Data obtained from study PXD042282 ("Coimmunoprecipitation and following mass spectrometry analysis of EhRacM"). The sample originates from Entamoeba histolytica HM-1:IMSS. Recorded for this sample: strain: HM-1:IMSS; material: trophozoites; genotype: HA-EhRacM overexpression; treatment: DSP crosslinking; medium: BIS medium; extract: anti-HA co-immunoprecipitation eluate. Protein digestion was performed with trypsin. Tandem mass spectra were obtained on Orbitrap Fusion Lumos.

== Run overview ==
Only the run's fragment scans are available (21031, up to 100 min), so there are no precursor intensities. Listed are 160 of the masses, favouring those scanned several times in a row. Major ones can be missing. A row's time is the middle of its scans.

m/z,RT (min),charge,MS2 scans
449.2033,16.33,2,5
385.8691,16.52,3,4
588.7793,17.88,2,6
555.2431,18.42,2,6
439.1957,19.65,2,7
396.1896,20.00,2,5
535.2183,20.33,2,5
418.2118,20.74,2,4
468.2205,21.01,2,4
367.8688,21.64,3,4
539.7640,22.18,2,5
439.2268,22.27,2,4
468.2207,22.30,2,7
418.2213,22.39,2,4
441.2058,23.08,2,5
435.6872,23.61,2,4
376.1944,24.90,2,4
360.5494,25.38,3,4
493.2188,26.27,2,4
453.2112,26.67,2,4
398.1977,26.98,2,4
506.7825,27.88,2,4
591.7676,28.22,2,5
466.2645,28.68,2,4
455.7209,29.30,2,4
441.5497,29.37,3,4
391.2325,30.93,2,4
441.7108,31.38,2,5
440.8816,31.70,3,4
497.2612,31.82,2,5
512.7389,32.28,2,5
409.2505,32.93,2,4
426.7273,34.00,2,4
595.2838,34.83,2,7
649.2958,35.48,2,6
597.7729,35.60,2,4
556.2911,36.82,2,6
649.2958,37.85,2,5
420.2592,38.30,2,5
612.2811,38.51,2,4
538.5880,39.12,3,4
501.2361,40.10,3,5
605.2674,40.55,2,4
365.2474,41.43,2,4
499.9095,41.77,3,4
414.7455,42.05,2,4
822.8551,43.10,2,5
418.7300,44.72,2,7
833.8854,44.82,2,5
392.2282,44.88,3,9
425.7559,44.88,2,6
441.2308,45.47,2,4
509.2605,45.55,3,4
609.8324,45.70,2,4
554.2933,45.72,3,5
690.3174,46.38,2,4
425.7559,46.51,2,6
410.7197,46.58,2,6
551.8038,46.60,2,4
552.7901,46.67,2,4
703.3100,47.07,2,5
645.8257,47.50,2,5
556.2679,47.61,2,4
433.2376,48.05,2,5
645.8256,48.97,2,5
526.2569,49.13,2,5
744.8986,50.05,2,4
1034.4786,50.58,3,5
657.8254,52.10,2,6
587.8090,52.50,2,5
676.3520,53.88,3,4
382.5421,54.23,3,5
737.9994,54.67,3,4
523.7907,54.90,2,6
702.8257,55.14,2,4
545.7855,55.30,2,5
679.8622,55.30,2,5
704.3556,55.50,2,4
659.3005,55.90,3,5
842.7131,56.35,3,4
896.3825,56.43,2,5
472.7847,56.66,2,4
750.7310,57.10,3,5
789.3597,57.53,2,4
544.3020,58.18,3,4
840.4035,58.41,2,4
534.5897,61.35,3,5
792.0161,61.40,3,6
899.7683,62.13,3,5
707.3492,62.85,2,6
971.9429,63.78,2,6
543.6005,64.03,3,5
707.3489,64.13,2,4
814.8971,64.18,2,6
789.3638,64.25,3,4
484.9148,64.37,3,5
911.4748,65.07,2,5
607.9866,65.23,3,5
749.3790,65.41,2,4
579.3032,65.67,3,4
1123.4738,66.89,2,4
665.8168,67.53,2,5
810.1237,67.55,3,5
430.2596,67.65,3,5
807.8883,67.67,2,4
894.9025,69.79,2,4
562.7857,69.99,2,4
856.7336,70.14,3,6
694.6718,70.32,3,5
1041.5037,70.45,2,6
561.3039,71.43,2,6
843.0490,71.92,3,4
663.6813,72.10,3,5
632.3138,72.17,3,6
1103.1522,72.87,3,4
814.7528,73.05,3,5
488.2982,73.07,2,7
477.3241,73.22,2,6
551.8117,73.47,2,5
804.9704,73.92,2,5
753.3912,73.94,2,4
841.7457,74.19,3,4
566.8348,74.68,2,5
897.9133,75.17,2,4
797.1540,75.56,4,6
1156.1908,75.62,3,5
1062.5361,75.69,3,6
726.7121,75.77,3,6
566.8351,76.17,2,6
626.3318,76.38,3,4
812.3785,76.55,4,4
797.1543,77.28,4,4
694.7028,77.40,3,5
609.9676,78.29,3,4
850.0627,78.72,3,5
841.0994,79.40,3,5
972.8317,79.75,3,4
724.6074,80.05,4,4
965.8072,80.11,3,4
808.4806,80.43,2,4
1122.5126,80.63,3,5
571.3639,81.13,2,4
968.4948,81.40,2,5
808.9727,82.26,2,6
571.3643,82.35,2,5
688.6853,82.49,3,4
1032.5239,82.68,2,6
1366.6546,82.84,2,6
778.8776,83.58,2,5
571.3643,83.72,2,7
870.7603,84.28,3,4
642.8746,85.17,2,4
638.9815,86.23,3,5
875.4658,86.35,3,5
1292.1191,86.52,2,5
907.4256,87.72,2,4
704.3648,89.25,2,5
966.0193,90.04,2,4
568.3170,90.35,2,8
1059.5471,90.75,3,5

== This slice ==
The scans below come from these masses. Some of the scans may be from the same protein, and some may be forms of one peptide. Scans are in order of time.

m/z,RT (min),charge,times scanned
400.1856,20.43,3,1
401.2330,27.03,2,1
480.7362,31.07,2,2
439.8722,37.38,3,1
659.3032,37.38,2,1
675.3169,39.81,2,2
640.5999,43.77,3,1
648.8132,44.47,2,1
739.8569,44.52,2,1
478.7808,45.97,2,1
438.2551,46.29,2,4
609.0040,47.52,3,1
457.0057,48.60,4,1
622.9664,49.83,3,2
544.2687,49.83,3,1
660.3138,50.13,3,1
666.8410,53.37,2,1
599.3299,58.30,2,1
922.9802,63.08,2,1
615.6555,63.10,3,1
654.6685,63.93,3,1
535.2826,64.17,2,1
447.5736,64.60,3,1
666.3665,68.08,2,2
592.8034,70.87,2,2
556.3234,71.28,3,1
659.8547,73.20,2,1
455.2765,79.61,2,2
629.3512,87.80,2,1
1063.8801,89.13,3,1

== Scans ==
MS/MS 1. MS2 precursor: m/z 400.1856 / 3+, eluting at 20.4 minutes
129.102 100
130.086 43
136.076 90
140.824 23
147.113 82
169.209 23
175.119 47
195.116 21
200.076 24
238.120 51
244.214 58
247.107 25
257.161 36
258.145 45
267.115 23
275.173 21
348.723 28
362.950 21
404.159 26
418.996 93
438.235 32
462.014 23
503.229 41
Peptide call: C[Carbamidomethyl]KDVEEYQK
Reliability: 0.95
Annotation:
129.102: y1-H2O
130.086: y1-NH3
136.076: Imm-Y
147.113: y1
257.161: y2-H2O
258.145: y2-NH3
275.173: y2
404.159: b3
438.235: y3
503.229: b4

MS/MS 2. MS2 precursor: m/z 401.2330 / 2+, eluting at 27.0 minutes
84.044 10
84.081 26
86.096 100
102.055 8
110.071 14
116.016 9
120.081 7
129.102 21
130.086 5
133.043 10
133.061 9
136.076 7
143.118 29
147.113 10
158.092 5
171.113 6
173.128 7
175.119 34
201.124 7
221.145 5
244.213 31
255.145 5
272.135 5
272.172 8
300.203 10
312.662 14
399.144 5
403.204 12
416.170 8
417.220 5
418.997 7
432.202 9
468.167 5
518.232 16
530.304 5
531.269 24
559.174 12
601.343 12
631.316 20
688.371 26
Peptide call: ISALQNR
Reliability: 0.99
Annotation:
84.044: Imm-Q-NH3
86.096: Imm-L/I
158.092: y1-NH3
173.128: a2
175.119: y1
201.124: b2
272.135: y2-NH3
417.220: y3
530.304: y4
601.343: y5
688.371: y6
Likely interfering peptide: HM[Oxidation]NC[Carbamidomethyl]IVC[Carbamidomethyl]PR, charge 3, m/z 401.51; its peaks: y2 272.172, b3 399.144, y3 432.202, y4 531.269, b4 559.174

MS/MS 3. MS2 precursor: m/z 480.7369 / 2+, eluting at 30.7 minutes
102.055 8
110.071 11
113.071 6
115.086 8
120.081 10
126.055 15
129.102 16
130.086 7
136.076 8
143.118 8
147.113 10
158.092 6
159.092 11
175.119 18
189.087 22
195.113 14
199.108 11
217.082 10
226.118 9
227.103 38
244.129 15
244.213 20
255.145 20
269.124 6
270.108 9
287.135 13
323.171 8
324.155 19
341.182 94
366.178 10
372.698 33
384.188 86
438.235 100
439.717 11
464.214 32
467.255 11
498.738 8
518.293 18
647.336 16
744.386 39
Peptide call: SEPELTER
Reliability: 0.99
Annotation:
102.055: Imm-E
158.092: y1-NH3
175.119: y1
189.087: a2
217.082: b2
287.135: y2-NH3
372.698: y6++
518.293: y4
647.336: y5
744.386: y6

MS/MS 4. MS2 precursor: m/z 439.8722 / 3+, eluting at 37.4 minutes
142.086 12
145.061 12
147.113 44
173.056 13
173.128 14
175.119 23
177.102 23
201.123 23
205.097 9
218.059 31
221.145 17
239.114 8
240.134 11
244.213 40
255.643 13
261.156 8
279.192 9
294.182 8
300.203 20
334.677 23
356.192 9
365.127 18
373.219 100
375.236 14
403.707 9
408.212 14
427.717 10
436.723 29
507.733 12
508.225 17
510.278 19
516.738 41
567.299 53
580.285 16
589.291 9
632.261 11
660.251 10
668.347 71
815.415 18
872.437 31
Peptide call: GDIC[Carbamidomethyl]GFTGHPTR
Reliability: 0.99
Annotation:
145.061: a2
173.056: b2
175.119: y1
177.102: internal GF-CO
205.097: internal GF
218.059: internal C[Carbamidomethyl]G
255.643: y4++
334.677: y6++
356.192: y3-NH3
365.127: internal C[Carbamidomethyl]GF
373.219: y3
408.212: y7++
427.717: y8-H2O++
436.723: y8++
507.733: y9-H2O++
508.225: y9-NH3++
510.278: y4
516.738: y9++
567.299: y5
668.347: y6
815.415: y7
872.437: y8

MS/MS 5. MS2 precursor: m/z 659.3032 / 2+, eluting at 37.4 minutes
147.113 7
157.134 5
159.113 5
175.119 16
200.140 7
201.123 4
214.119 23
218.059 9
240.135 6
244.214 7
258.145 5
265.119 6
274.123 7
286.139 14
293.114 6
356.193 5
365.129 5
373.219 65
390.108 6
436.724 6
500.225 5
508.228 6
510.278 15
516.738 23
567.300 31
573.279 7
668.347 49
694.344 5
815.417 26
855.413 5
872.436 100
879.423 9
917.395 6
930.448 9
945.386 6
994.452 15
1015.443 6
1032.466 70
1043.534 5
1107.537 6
Same neutral mass as scan 4, in a different charge state and at about the same time. The peaks in common include scan 4's y3, y4, y5, y6, y7, y8, y8++ and y9++.
Peptide call: GDIC[Carbamidomethyl]GFTGHPTR
Reliability: 0.99
Annotation:
175.119: y1
218.059: internal C[Carbamidomethyl]G
258.145: a3
274.123: internal IC[Carbamidomethyl]
286.139: b3
356.193: y3-NH3
365.129: internal C[Carbamidomethyl]GF
373.219: y3
436.724: y8++
508.228: y9-NH3++
510.278: y4
516.738: y9++
567.300: y5
573.279: y10++
668.347: y6
815.417: y7
855.413: y8-NH3
872.436: y8
917.395: a9
945.386: b9
1015.443: y9-NH3
1032.466: y9

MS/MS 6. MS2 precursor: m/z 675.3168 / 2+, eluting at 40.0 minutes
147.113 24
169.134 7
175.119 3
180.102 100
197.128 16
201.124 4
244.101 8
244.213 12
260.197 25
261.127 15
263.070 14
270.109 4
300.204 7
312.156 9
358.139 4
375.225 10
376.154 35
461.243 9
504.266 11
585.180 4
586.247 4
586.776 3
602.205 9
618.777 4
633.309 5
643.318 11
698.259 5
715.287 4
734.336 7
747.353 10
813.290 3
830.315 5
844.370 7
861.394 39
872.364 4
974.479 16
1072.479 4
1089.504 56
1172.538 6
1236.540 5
Peptide call: LM[Oxidation]DINNEEDIK
Reliability: 0.99
Annotation:
147.113: y1
197.128: b2-CH4SO
260.197: y2
261.127: b2
263.070: internal M[Oxidation]D
312.156: b3-CH4SO
358.139: internal NNE
375.225: y3
376.154: b3
504.266: y4
586.776: y10-CH4SO++
618.777: y10++
633.309: y5
643.318: p-CH4SO++
747.353: y6
844.370: y7-NH3
861.394: y7
974.479: y8
1072.479: y9-NH3
1089.504: y9
1172.538: y10-CH4SO
1236.540: y10

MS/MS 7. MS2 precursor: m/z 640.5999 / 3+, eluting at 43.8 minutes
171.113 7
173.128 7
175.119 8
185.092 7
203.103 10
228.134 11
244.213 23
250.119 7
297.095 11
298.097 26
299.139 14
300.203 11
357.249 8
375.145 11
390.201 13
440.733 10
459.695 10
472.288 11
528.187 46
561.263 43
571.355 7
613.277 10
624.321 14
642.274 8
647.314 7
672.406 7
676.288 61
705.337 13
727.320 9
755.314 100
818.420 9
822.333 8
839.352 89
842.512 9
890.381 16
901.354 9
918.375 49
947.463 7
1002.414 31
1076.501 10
Peptide call: HC[Carbamidomethyl]TELNYYYDGNNEK
Reliability: 0.99
Annotation:
228.134: internal LN
298.097: b2
390.201: y3
459.695: b7++
528.187: b4
561.263: y5
676.288: y6
727.320: a6
755.314: b6
822.333: y7-NH3
839.352: y7
890.381: a7
901.354: b7-NH3
918.375: b7
1002.414: y8

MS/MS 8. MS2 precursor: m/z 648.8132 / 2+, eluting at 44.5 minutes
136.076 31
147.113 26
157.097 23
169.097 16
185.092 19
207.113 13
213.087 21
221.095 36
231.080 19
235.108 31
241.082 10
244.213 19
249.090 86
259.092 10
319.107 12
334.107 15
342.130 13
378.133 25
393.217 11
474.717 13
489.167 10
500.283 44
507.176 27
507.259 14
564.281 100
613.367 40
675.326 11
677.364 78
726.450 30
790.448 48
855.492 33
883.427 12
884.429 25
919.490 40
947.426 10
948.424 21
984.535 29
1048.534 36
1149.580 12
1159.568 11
Peptide call: M[Oxidation]TEELLGNM[Oxidation]VK
Reliability: 0.99
Annotation:
147.113: y1
185.092: b2-CH4SO
221.095: a2
231.080: b2-H2O
241.082: internal EE-H2O
249.090: b2
259.092: internal EE
319.107: internal GNM[Oxidation]
378.133: b3
393.217: y3
489.167: b4-H2O
500.283: y5-CH4SO
507.176: b4
507.259: y4
564.281: y5
613.367: y6-CH4SO
677.364: y6
726.450: y7-CH4SO
790.448: y7
855.492: y8-CH4SO
919.490: y8
984.535: y9-CH4SO
1048.534: y9
1149.580: y10

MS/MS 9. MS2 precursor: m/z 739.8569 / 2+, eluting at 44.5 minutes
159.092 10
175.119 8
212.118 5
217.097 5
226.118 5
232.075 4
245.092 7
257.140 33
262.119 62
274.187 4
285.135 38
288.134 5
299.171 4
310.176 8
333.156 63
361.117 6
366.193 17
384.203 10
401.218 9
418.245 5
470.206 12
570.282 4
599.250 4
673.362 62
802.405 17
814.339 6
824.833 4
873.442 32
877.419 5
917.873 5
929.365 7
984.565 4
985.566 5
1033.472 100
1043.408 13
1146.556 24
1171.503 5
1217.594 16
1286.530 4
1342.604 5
Peptide call: FNAIC[Carbamidomethyl]AEPQTTAR
Reliability: 0.99
Annotation:
175.119: y1
226.118: internal PQ
232.075: internal C[Carbamidomethyl]A
245.092: b2-NH3
262.119: b2
299.171: internal NAI
333.156: b3
361.117: internal C[Carbamidomethyl]AE
673.362: y6
802.405: y7
873.442: y8
1033.472: y9
1146.556: y10
1217.594: y11
Likely interfering peptide: HFVWTTC[Carbamidomethyl]DKNDNTEC[Carbamidomethyl]YK, charge 3, m/z 739.98; its peaks: b2 285.135, y2 310.176, b3 384.203, y3 470.206, b4 570.282, y4 599.250, y6 814.339, y7 929.365, y8 1043.408, y9 1171.503, y10 1286.530

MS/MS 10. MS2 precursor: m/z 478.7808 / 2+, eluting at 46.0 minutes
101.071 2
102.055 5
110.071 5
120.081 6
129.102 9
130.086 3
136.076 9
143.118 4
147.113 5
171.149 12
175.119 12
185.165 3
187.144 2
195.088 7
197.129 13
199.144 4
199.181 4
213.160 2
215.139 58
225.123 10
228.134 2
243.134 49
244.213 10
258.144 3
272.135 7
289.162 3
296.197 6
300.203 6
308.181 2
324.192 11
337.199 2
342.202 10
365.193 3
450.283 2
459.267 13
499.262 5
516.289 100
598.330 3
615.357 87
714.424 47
Peptide call: ELVVGGINR
Reliability: 0.99
Annotation:
102.055: a1
171.149: internal VV-CO
175.119: y1
185.165: internal LV-CO
199.144: internal VV
213.160: internal LV
215.139: a2
225.123: b2-H2O
228.134: internal IN
243.134: b2
272.135: y2-NH3
289.162: y2
308.181: y6++
324.192: b3-H2O
342.202: b3
459.267: y4
499.262: y5-NH3
516.289: y5
598.330: y6-NH3
615.357: y6
714.424: y7

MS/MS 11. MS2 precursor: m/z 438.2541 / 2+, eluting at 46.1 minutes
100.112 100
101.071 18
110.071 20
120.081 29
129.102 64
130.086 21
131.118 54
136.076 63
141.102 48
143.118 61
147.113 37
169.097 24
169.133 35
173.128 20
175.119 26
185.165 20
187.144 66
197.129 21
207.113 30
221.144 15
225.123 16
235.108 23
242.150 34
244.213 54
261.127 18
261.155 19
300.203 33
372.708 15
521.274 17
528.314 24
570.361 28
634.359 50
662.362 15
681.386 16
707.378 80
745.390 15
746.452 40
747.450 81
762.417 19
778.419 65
Peptide call: LQIM[Oxidation]LNK
Reliability: 0.99
Annotation:
101.071: Imm-Q
129.102: y1-H2O
130.086: y1-NH3
147.113: y1
225.123: b2-NH3
242.150: b2
261.155: y2
521.274: y4
570.361: y5-CH4SO
634.359: y5
745.390: y6-NH3
762.417: y6

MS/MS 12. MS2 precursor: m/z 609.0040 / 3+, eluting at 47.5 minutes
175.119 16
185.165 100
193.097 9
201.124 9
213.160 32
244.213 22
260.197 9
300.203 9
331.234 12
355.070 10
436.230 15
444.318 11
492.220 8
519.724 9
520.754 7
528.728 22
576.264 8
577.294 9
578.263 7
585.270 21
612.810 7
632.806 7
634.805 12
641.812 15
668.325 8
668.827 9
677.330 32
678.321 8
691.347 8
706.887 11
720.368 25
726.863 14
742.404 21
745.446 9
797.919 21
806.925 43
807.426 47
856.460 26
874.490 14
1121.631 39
Peptide call: IVEAGPHPNSEHLLALK
Reliability: 0.99
Annotation:
185.165: a2
213.160: b2
260.197: y2
331.234: y3
444.318: y4
634.805: b12++
678.321: internal PNSEHL
691.347: b13++
706.887: y13++
742.404: y14++
797.919: y15-H2O++
806.925: y15++
807.426: y15++ 13C
856.460: y16++
1121.631: y10

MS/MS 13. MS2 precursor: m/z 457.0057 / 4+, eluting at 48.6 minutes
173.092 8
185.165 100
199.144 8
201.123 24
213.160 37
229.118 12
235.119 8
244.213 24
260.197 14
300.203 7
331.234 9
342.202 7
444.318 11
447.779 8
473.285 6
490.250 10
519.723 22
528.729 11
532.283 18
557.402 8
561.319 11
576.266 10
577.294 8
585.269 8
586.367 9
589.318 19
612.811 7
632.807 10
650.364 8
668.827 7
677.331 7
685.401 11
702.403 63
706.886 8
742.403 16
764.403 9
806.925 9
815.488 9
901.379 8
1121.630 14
The same neutral mass as scan 12, at another charge. Recurring here: that scan's b2, y2, y3, y4, y10, y13++, y14++ and y15++.
Peptide call: IVEAGPHPNSEHLLALK
Reliability: 0.99
Annotation:
185.165: a2
201.123: internal VE-CO
213.160: b2
229.118: internal VE
235.119: internal PH
260.197: y2
331.234: y3
342.202: b3
444.318: y4
557.402: y5
561.319: y10++
706.886: y13++
742.403: y14++
806.925: y15++
1121.630: y10
Likely interfering peptide: VIIVEVDK, charge 2, m/z 457.78; its peaks: y4 490.250, y5 589.318, y6 702.403, y7 815.488

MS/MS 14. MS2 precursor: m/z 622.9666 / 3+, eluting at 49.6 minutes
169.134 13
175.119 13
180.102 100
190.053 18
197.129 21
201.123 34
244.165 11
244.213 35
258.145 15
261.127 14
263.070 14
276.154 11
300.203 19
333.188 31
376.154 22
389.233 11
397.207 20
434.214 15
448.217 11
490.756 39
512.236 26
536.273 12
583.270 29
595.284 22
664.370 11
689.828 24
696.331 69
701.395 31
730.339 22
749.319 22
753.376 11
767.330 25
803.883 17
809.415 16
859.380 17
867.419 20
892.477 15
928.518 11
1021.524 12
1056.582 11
Relative to scan 6, the neutral mass is about 517.26 Da heavier. Recurring here: scan 6's b2 and b3. Shifted by that mass: that scan's y1 to 664.370 (y5 here), y3 to 892.477 (y7 here), y4 to 1021.524 (y8 here).
Peptide call: LM[Oxidation]DINNEEDIKM[Oxidation]LEK
Reliability: 0.99
Annotation:
197.129: b2-CH4SO
258.145: y2-H2O
261.127: b2
276.154: y2
376.154: b3
389.233: y3
536.273: y4
664.370: y5
689.828: y11++
803.883: y13++
892.477: y7
1021.524: y8

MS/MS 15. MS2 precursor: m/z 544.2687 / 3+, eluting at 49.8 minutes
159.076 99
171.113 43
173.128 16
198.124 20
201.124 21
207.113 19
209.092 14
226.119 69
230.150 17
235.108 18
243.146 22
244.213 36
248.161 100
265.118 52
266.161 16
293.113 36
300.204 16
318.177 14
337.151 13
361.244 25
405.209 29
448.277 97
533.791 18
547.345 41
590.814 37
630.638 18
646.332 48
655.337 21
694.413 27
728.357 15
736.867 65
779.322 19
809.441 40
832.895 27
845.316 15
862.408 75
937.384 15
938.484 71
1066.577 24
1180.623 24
Peptide call: SAYENKEDFVSLTK
Reliability: 0.99
Annotation:
159.076: b2
173.128: internal SL-CO
201.124: internal SL
207.113: internal AY-CO
230.150: y2-H2O
235.108: internal AY
243.146: internal NK
248.161: y2
265.118: internal YE-CO
293.113: internal YE
361.244: y3
448.277: y4
533.791: y9++
547.345: y5
590.814: y10++
646.332: y11-H2O++
655.337: y11++
694.413: y6
728.357: y12-NH3++
736.867: y12++
809.441: y7
937.384: b8
938.484: y8
1066.577: y9
1180.623: y10

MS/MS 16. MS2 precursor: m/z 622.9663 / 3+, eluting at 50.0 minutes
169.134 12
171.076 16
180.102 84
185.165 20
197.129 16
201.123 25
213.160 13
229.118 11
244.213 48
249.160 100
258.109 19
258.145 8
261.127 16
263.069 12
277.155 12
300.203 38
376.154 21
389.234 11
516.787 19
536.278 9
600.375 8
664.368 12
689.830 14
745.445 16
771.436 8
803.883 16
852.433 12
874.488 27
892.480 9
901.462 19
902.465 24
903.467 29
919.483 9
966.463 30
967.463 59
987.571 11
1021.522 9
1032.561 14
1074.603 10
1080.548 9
The same precursor as scan 14 and at about the same time. Shared peaks include scan 14's b2, b3, y4, y5, y7, y8, y11++ and y13++.
Peptide call: LM[Oxidation]DINNEEDIKM[Oxidation]LEK
Reliability: 0.90
Annotation:
197.129: b2-CH4SO
258.145: y2-H2O
261.127: b2
376.154: b3
536.278: y4
600.375: y5-CH4SO
664.368: y5
689.830: y11++
803.883: y13++
892.480: y7
1021.522: y8

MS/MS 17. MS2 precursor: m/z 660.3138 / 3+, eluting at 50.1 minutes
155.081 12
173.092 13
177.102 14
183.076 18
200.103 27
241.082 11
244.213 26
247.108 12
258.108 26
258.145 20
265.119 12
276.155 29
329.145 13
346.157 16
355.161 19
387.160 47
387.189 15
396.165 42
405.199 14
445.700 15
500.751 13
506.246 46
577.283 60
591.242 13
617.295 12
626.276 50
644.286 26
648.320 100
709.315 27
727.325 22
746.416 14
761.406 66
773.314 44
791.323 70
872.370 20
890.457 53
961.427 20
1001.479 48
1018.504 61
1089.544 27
Peptide call: EAKEDAM[Oxidation]VAQELAATEEK
Reliability: 0.99
Annotation:
173.092: a2
183.076: b2-H2O
200.103: internal AQ
258.108: internal QE
258.145: y2-H2O
276.155: y2
329.145: internal AQE
387.160: b7-H2O++
387.189: y3-H2O
396.165: b7++
405.199: y3
445.700: b8++
500.751: y9-H2O++
506.246: y4
577.283: y5
617.295: y17+++
626.276: b6-H2O
644.286: b6
648.320: y6
727.325: b7-CH4SO
761.406: y7
773.314: b7-H2O
791.323: b7
961.427: b9
1001.479: y9-NH3
1018.504: y9
1089.544: y10

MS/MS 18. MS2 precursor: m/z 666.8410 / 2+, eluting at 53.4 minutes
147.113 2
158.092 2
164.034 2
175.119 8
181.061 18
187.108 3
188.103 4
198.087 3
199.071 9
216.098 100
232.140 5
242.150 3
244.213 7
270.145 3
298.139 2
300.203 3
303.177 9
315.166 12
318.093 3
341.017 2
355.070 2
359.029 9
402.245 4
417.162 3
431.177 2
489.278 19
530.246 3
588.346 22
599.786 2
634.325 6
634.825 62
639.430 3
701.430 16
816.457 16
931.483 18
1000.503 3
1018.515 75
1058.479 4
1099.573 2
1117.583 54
Peptide call: SQVSDDIVSVAGR
Reliability: 0.99
Annotation:
158.092: y1-NH3
175.119: y1
187.108: internal VS
188.103: a2
198.087: b2-H2O
199.071: b2-NH3
216.098: b2
232.140: y2
298.139: b3-NH3
303.177: y3
315.166: b3
318.093: internal SDD
402.245: y4
417.162: internal VSDD
431.177: internal SDDI
489.278: y5
588.346: y6
701.430: y7
816.457: y8
931.483: y9
1000.503: y10-H2O
1018.515: y10
1099.573: y11-H2O
1117.583: y11

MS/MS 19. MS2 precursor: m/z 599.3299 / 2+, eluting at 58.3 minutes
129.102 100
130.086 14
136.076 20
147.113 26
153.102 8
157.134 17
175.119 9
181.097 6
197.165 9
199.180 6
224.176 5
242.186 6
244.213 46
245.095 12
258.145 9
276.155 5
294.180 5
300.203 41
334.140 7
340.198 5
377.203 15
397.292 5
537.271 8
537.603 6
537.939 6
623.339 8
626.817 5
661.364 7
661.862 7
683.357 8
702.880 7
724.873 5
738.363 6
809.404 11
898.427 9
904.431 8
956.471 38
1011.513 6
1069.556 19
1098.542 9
Peptide call: KLFADFVTEK
Reliability: 0.99
Annotation:
129.102: y1-H2O
130.086: y1-NH3
147.113: y1
224.176: b2-H2O
242.186: b2
258.145: y2-H2O
276.155: y2
334.140: internal FAD
377.203: y3
623.339: y5
738.363: y6
809.404: y7
956.471: y8
1069.556: y9

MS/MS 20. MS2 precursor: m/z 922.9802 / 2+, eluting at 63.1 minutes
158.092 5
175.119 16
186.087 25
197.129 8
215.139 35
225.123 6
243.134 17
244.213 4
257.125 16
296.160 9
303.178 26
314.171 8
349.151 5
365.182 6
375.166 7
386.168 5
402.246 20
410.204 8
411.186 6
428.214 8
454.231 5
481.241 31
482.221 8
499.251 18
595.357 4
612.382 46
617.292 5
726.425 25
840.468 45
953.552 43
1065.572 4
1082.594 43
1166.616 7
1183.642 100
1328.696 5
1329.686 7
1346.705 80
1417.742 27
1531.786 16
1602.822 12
Peptide call: EIANAYTELNNPIVQR
Reliability: 0.99
Annotation:
158.092: y1-NH3
175.119: y1
186.087: internal AN
215.139: a2
225.123: b2-H2O
243.134: b2
257.125: internal ANA
296.160: b3-H2O
303.178: y2
314.171: b3
349.151: internal NAY
402.246: y3
410.204: b4-H2O
411.186: b4-NH3
428.214: b4
481.241: b5-H2O
482.221: b5-NH3
499.251: b5
595.357: y5-NH3
612.382: y5
726.425: y6
840.468: y7
953.552: y8
1065.572: y9-NH3
1082.594: y9
1166.616: y10-NH3
1183.642: y10
1328.696: y11-H2O
1329.686: y11-NH3
1346.705: y11
1417.742: y12
1531.786: y13
1602.822: y14

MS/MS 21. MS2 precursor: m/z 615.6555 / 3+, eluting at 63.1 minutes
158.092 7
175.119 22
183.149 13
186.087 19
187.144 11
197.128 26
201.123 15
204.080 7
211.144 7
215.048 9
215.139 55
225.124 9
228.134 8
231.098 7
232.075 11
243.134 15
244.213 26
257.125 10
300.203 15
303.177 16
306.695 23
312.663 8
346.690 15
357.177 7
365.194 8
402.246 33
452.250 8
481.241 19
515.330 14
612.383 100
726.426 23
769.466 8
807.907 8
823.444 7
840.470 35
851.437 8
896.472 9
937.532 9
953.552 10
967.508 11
Same neutral mass as scan 20, at another charge and at about the same time. Recurring here: scan 20's b2, y1, y2, y3, y5, y6, y7 and y8.
Peptide call: EIANAYTELNNPIVQR
Reliability: 0.99
Annotation:
158.092: y1-NH3
175.119: y1
183.149: internal PI-CO
186.087: internal AN
211.144: internal PI
215.139: a2
225.124: b2-H2O
228.134: internal LN
231.098: internal TE
243.134: b2
257.125: internal ANA
303.177: y2
306.695: y5++
357.177: internal ELN
402.246: y3
481.241: b5-H2O
515.330: y4
612.383: y5
726.426: y6
823.444: y7-NH3
840.470: y7
953.552: y8

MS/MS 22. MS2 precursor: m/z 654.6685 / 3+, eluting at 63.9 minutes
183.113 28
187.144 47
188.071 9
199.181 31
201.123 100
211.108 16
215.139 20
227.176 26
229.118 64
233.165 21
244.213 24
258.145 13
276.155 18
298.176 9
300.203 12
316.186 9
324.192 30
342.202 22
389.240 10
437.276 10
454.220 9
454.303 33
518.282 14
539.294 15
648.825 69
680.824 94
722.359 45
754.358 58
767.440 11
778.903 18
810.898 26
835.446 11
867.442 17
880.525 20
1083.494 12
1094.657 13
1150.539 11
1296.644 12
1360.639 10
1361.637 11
Peptide call: EVILFPTM[Oxidation]RPEDELEK
Reliability: 0.90
Annotation:
199.181: internal IL-CO
201.123: a2
211.108: b2-H2O
227.176: internal IL
229.118: b2
258.145: y2-H2O
276.155: y2
324.192: b3-H2O
342.202: b3
389.240: y3
437.276: b4-H2O
518.282: y4
648.825: y11-CH4SO++
680.824: y11++
722.359: y12-CH4SO++
754.358: y12++
778.903: y13-CH4SO++
810.898: y13++
835.446: y14-CH4SO++
867.442: y14++
1296.644: y11-CH4SO
1360.639: y11
1361.637: y11 13C
Likely interfering peptide: TITILNAQPPLK, charge 2, m/z 654.90; its peaks: b2 215.139, b3 316.186, y4 454.303, y7 767.440, y8 880.525, y10 1094.657

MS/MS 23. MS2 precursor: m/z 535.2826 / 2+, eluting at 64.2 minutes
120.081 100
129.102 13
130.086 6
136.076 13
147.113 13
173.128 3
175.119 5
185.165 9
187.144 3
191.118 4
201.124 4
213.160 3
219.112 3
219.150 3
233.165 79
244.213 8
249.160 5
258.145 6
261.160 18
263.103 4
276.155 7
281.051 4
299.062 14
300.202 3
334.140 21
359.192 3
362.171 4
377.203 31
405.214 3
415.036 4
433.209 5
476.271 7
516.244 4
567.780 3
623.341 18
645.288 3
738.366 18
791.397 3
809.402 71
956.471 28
Relative to scan 19, the neutral mass is about 128.09 Da lighter. Shared peaks include scan 19's y1, y2, y3, y5, y6, y7 and y8.
Peptide call: LFADFVTEK
Reliability: 0.99
Annotation:
120.081: Imm-F
129.102: y1-H2O
130.086: y1-NH3
147.113: y1
173.128: internal VT-CO
191.118: internal FA-CO
201.124: internal VT
219.112: internal FA
233.165: a2
258.145: y2-H2O
261.160: b2
263.103: internal DF
276.155: y2
334.140: internal FAD
359.192: y3-H2O
362.171: internal DFV
377.203: y3
433.209: internal ADFV
476.271: y4
623.341: y5
738.366: y6
791.397: y7-H2O
809.402: y7
956.471: y8

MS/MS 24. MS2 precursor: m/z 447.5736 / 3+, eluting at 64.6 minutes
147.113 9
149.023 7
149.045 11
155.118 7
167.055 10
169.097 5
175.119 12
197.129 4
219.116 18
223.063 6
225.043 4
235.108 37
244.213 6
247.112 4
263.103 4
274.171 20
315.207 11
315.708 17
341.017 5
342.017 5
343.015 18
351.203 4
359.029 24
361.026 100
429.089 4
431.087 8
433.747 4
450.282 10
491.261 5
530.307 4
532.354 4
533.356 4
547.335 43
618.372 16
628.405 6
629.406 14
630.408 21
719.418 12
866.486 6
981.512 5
Peptide call: M[Oxidation]VLDFTAPFKR
Reliability: 0.99
Annotation:
175.119: y1
219.116: a2
247.112: b2
274.171: y4++
433.747: y7++
450.282: y3
491.261: y8++
530.307: y4-NH3
547.335: y4
618.372: y5
719.418: y6
866.486: y7
981.512: y8

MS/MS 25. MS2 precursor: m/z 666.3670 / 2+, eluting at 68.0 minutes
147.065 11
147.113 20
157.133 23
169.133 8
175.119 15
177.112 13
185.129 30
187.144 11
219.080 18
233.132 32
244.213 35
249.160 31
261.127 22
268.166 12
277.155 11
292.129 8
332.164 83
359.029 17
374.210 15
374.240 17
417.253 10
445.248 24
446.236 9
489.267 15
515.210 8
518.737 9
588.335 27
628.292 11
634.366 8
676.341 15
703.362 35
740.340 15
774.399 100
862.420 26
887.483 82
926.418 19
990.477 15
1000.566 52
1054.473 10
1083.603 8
Peptide call: LAM[Oxidation]LLADVDNIK
Reliability: 0.99
Annotation:
147.113: y1
157.133: a2
185.129: b2
219.080: internal AM[Oxidation]
233.132: internal M[Oxidation]L-CO
261.127: internal M[Oxidation]L
268.166: b3-CH4SO
332.164: b3
374.210: internal M[Oxidation]LL
374.240: y3
417.253: a4
445.248: b4
489.267: y4
588.335: y5
634.366: p-CH4SO++
703.362: y6
774.399: y7
887.483: y8
1000.566: y9
1083.603: y10-CH4SO
Likely interfering peptide: IYQWFM[Oxidation]GVDR, charge 2, m/z 665.82; its peaks: y1 175.119, b2 277.155, y4 446.236, y6 740.340, y7 926.418, y8 1054.473

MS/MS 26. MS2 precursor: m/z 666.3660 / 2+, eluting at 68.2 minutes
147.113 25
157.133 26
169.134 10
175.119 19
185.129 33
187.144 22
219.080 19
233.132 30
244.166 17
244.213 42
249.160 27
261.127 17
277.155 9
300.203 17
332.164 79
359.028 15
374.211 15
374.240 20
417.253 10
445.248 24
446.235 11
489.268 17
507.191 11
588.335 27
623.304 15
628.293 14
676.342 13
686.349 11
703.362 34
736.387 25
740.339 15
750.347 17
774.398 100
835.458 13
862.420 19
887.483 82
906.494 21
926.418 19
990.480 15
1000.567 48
Same precursor as scan 25 and at about the same time. Shared peaks include scan 25's y1, y3, y4, y5, y6, y7, y8 and y9.
Peptide call: LAM[Oxidation]LLADVDNIK
Reliability: 0.99
Annotation:
147.113: y1
157.133: a2
185.129: b2
219.080: internal AM[Oxidation]
233.132: internal M[Oxidation]L-CO
261.127: internal M[Oxidation]L
332.164: b3
374.211: internal M[Oxidation]LL
374.240: y3
417.253: a4
445.248: b4
489.268: y4
588.335: y5
703.362: y6
774.398: y7
887.483: y8
1000.567: y9

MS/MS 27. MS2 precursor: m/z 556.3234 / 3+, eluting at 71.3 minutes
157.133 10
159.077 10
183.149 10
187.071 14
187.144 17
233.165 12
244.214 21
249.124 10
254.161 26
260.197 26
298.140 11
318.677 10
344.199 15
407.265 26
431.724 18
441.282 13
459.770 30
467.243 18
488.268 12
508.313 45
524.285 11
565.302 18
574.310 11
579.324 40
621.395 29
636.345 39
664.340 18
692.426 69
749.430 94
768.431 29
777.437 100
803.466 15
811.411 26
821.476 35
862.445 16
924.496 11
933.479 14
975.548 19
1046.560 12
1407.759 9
Peptide call: IPRPLDGPEALTFLK
Reliability: 0.95
Annotation:
183.149: a2
249.124: internal TF
254.161: internal PR
260.197: y2
298.140: internal PEA
407.265: y3
459.770: y8++
488.268: b9++
508.313: y4
579.324: internal PRPLD
621.395: y5
636.345: internal PRPLDG
692.426: y6
749.430: b7
768.431: y14-H2O++
777.437: y14++
803.466: y7-H2O
821.476: y7
975.548: y9
1046.560: b10
1407.759: b13

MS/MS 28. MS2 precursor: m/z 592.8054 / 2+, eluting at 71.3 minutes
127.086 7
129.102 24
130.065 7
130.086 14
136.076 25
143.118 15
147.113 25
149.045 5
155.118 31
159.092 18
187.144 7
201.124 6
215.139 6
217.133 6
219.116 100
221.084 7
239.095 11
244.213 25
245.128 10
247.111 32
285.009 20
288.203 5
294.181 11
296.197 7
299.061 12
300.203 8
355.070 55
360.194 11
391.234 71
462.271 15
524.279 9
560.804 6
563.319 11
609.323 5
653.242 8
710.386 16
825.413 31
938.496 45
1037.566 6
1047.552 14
Against scan 24, the neutral mass is about 156.10 Da lighter. Shared peaks include scan 24's b2. Shifted by that mass: scan 24's y3 to 294.181 (y2 here), y4 to 391.234 (y3 here), y5 to 462.271 (y4 here), y6 to 563.319 (y5 here), y7 to 710.386 (y6 here).
Peptide call: M[Oxidation]VLDFTAPFK
Reliability: 0.99
Annotation:
129.102: y1-H2O
130.086: y1-NH3
147.113: y1
217.133: internal PF-CO
219.116: a2
245.128: internal PF
247.111: b2
294.181: y2
296.197: b3-CH4SO
360.194: b3
391.234: y3
462.271: y4
560.804: p-CH4SO++
563.319: y5
710.386: y6
825.413: y7
938.496: y8
1037.566: y9

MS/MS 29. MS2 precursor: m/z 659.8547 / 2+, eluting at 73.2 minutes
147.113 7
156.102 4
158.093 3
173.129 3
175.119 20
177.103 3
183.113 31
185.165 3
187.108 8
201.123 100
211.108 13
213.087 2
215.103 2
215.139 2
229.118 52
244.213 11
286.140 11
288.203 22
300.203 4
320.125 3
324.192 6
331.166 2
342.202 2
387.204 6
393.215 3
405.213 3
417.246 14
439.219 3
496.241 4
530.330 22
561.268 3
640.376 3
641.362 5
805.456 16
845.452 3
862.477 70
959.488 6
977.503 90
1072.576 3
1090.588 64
Peptide call: EVLDGFQLEIR
Reliability: 0.99
Annotation:
158.093: y1-NH3
175.119: y1
201.123: a2
211.108: b2-H2O
229.118: b2
286.140: internal LDG
288.203: y2
320.125: internal DGF
324.192: b3-H2O
342.202: b3
417.246: y3
439.219: b4-H2O
496.241: b5-H2O
530.330: y4
640.376: y5-H2O
641.362: y5-NH3
805.456: y6
845.452: y7-NH3
862.477: y7
959.488: y8-H2O
977.503: y8
1072.576: y9-H2O
1090.588: y9

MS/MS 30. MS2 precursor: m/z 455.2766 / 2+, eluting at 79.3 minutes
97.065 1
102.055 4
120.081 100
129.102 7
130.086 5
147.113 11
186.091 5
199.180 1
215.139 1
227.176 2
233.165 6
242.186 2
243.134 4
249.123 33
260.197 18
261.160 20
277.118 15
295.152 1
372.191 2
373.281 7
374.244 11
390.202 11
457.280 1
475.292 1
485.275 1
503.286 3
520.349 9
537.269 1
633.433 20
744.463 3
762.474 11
Peptide call: FELFILK
Reliability: 0.99
Annotation:
102.055: Imm-E
120.081: Imm-F
129.102: y1-H2O
130.086: y1-NH3
147.113: y1
199.180: internal IL-CO
215.139: internal EL-CO
227.176: internal IL
233.165: internal LF-CO
242.186: y2-H2O
243.134: internal EL
249.123: a2
260.197: y2
261.160: internal LF
277.118: b2
372.191: b3-H2O
373.281: y3
374.244: internal LFI
390.202: b3
503.286: internal ELFI
520.349: y4
537.269: b4
633.433: y5
744.463: y6-H2O
762.474: y6

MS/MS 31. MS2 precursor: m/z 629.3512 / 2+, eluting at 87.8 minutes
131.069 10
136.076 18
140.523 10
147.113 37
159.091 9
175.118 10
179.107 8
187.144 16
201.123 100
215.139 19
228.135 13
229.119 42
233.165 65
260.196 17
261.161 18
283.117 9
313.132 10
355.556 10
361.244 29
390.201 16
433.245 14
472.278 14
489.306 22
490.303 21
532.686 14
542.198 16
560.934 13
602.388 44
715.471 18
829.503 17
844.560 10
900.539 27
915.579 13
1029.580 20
Peptide call: DLEADLIEVLK
Reliability: 0.99
Annotation:
147.113: y1
201.123: a2
229.119: b2
260.196: y2
829.503: y7
900.539: y8
1029.580: y9

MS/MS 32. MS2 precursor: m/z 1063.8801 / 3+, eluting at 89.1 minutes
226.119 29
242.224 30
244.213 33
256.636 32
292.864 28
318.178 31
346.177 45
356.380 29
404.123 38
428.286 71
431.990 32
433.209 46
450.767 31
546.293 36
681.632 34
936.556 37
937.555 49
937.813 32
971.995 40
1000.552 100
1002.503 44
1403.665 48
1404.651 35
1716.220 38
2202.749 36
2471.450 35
Peptide call: LFGDLIEVDLVQPTFVC[Carbamidomethyl]DQPQLM[Oxidation]SPLAK
Reliability: 0.90
Annotation:
318.178: b3
346.177: internal PTF
404.123: internal C[Carbamidomethyl]DQ
428.286: y4
433.209: b4
546.293: b5
936.556: y9-CH4SO
1000.552: y9
1002.503: b9
1403.665: y12

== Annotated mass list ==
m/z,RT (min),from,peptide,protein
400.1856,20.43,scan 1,C[Carbamidomethyl]KDVEEYQK,Lysine--tRNA ligase (C4M7X2)
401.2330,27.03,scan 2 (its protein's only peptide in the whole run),ISALQNR,"Actin, putative (C4LXI9) (rests on one peptide)"
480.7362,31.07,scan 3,SEPELTER,Lysine--tRNA ligase (C4M7X2)
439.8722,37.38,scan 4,GDIC[Carbamidomethyl]GFTGHPTR,Lysine--tRNA ligase (C4M7X2)
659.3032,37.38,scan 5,GDIC[Carbamidomethyl]GFTGHPTR,Lysine--tRNA ligase (C4M7X2)
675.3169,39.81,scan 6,LM[Oxidation]DINNEEDIK,Lysine--tRNA ligase (C4M7X2)
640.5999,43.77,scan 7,HC[Carbamidomethyl]TELNYYYDGNNEK,Lysine--tRNA ligase (C4M7X2)
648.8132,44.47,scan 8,M[Oxidation]TEELLGNM[Oxidation]VK,Lysine--tRNA ligase (C4M7X2)
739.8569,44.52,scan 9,FNAIC[Carbamidomethyl]AEPQTTAR,Lysine--tRNA ligase (C4M7X2)
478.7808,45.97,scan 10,ELVVGGINR,Lysine--tRNA ligase (C4M7X2)
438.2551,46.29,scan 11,LQIM[Oxidation]LNK,Lysine--tRNA ligase (C4M7X2)
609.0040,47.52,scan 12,IVEAGPHPNSEHLLALK,Lysine--tRNA ligase (C4M7X2)
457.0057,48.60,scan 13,IVEAGPHPNSEHLLALK,Lysine--tRNA ligase (C4M7X2)
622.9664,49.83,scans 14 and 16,LM[Oxidation]DINNEEDIKM[Oxidation]LEK,Lysine--tRNA ligase (C4M7X2)
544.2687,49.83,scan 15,SAYENKEDFVSLTK,Lysine--tRNA ligase (C4M7X2)
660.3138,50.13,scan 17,EAKEDAM[Oxidation]VAQELAATEEK,Lysine--tRNA ligase (C4M7X2)
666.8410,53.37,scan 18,SQVSDDIVSVAGR,Lysine--tRNA ligase (C4M7X2)
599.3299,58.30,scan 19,KLFADFVTEK,Lysine--tRNA ligase (C4M7X2)
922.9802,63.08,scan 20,EIANAYTELNNPIVQR,Lysine--tRNA ligase (C4M7X2)
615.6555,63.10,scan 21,EIANAYTELNNPIVQR,Lysine--tRNA ligase (C4M7X2)
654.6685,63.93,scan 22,EVILFPTM[Oxidation]RPEDELEK,Lysine--tRNA ligase (C4M7X2)
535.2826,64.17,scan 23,LFADFVTEK,Lysine--tRNA ligase (C4M7X2)
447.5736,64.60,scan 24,M[Oxidation]VLDFTAPFKR,Lysine--tRNA ligase (C4M7X2)
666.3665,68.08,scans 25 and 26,LAM[Oxidation]LLADVDNIK,Lysine--tRNA ligase (C4M7X2)
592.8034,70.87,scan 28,M[Oxidation]VLDFTAPFK,Lysine--tRNA ligase (C4M7X2)
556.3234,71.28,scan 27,IPRPLDGPEALTFLK,Lysine--tRNA ligase (C4M7X2)
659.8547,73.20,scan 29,EVLDGFQLEIR,Lysine--tRNA ligase (C4M7X2)
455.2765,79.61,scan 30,FELFILK,Lysine--tRNA ligase (C4M7X2)
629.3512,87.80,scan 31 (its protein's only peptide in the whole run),DLEADLIEVLK,Uncharacterized protein (C4LU43) (rests on one peptide)
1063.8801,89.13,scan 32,LFGDLIEVDLVQPTFVC[Carbamidomethyl]DQPQLM[Oxidation]SPLAK,Lysine--tRNA ligase (C4M7X2)

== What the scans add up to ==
- Scans 1, 3, 4, 5, 6, 7, 8, 9, 10, 11, 12, 13, 14, 15, 16, 17, 18, 19, 20, 21, 22, 23, 24, 25, 26, 27, 28, 29, 30 and 32: 25 peptides of Lysine--tRNA ligase (EHI_047810, C4M7X2). These scans cover residues 10-18, 47-59, 82-102, 107-118, 234-242, 281-291, 306-320, 342-356, 360-369, 371-381, 396-410, 416-428, 433-460, 464-478, 480-495, 540-567, 571-588, 606-616 and 620-636 of its 769 residues.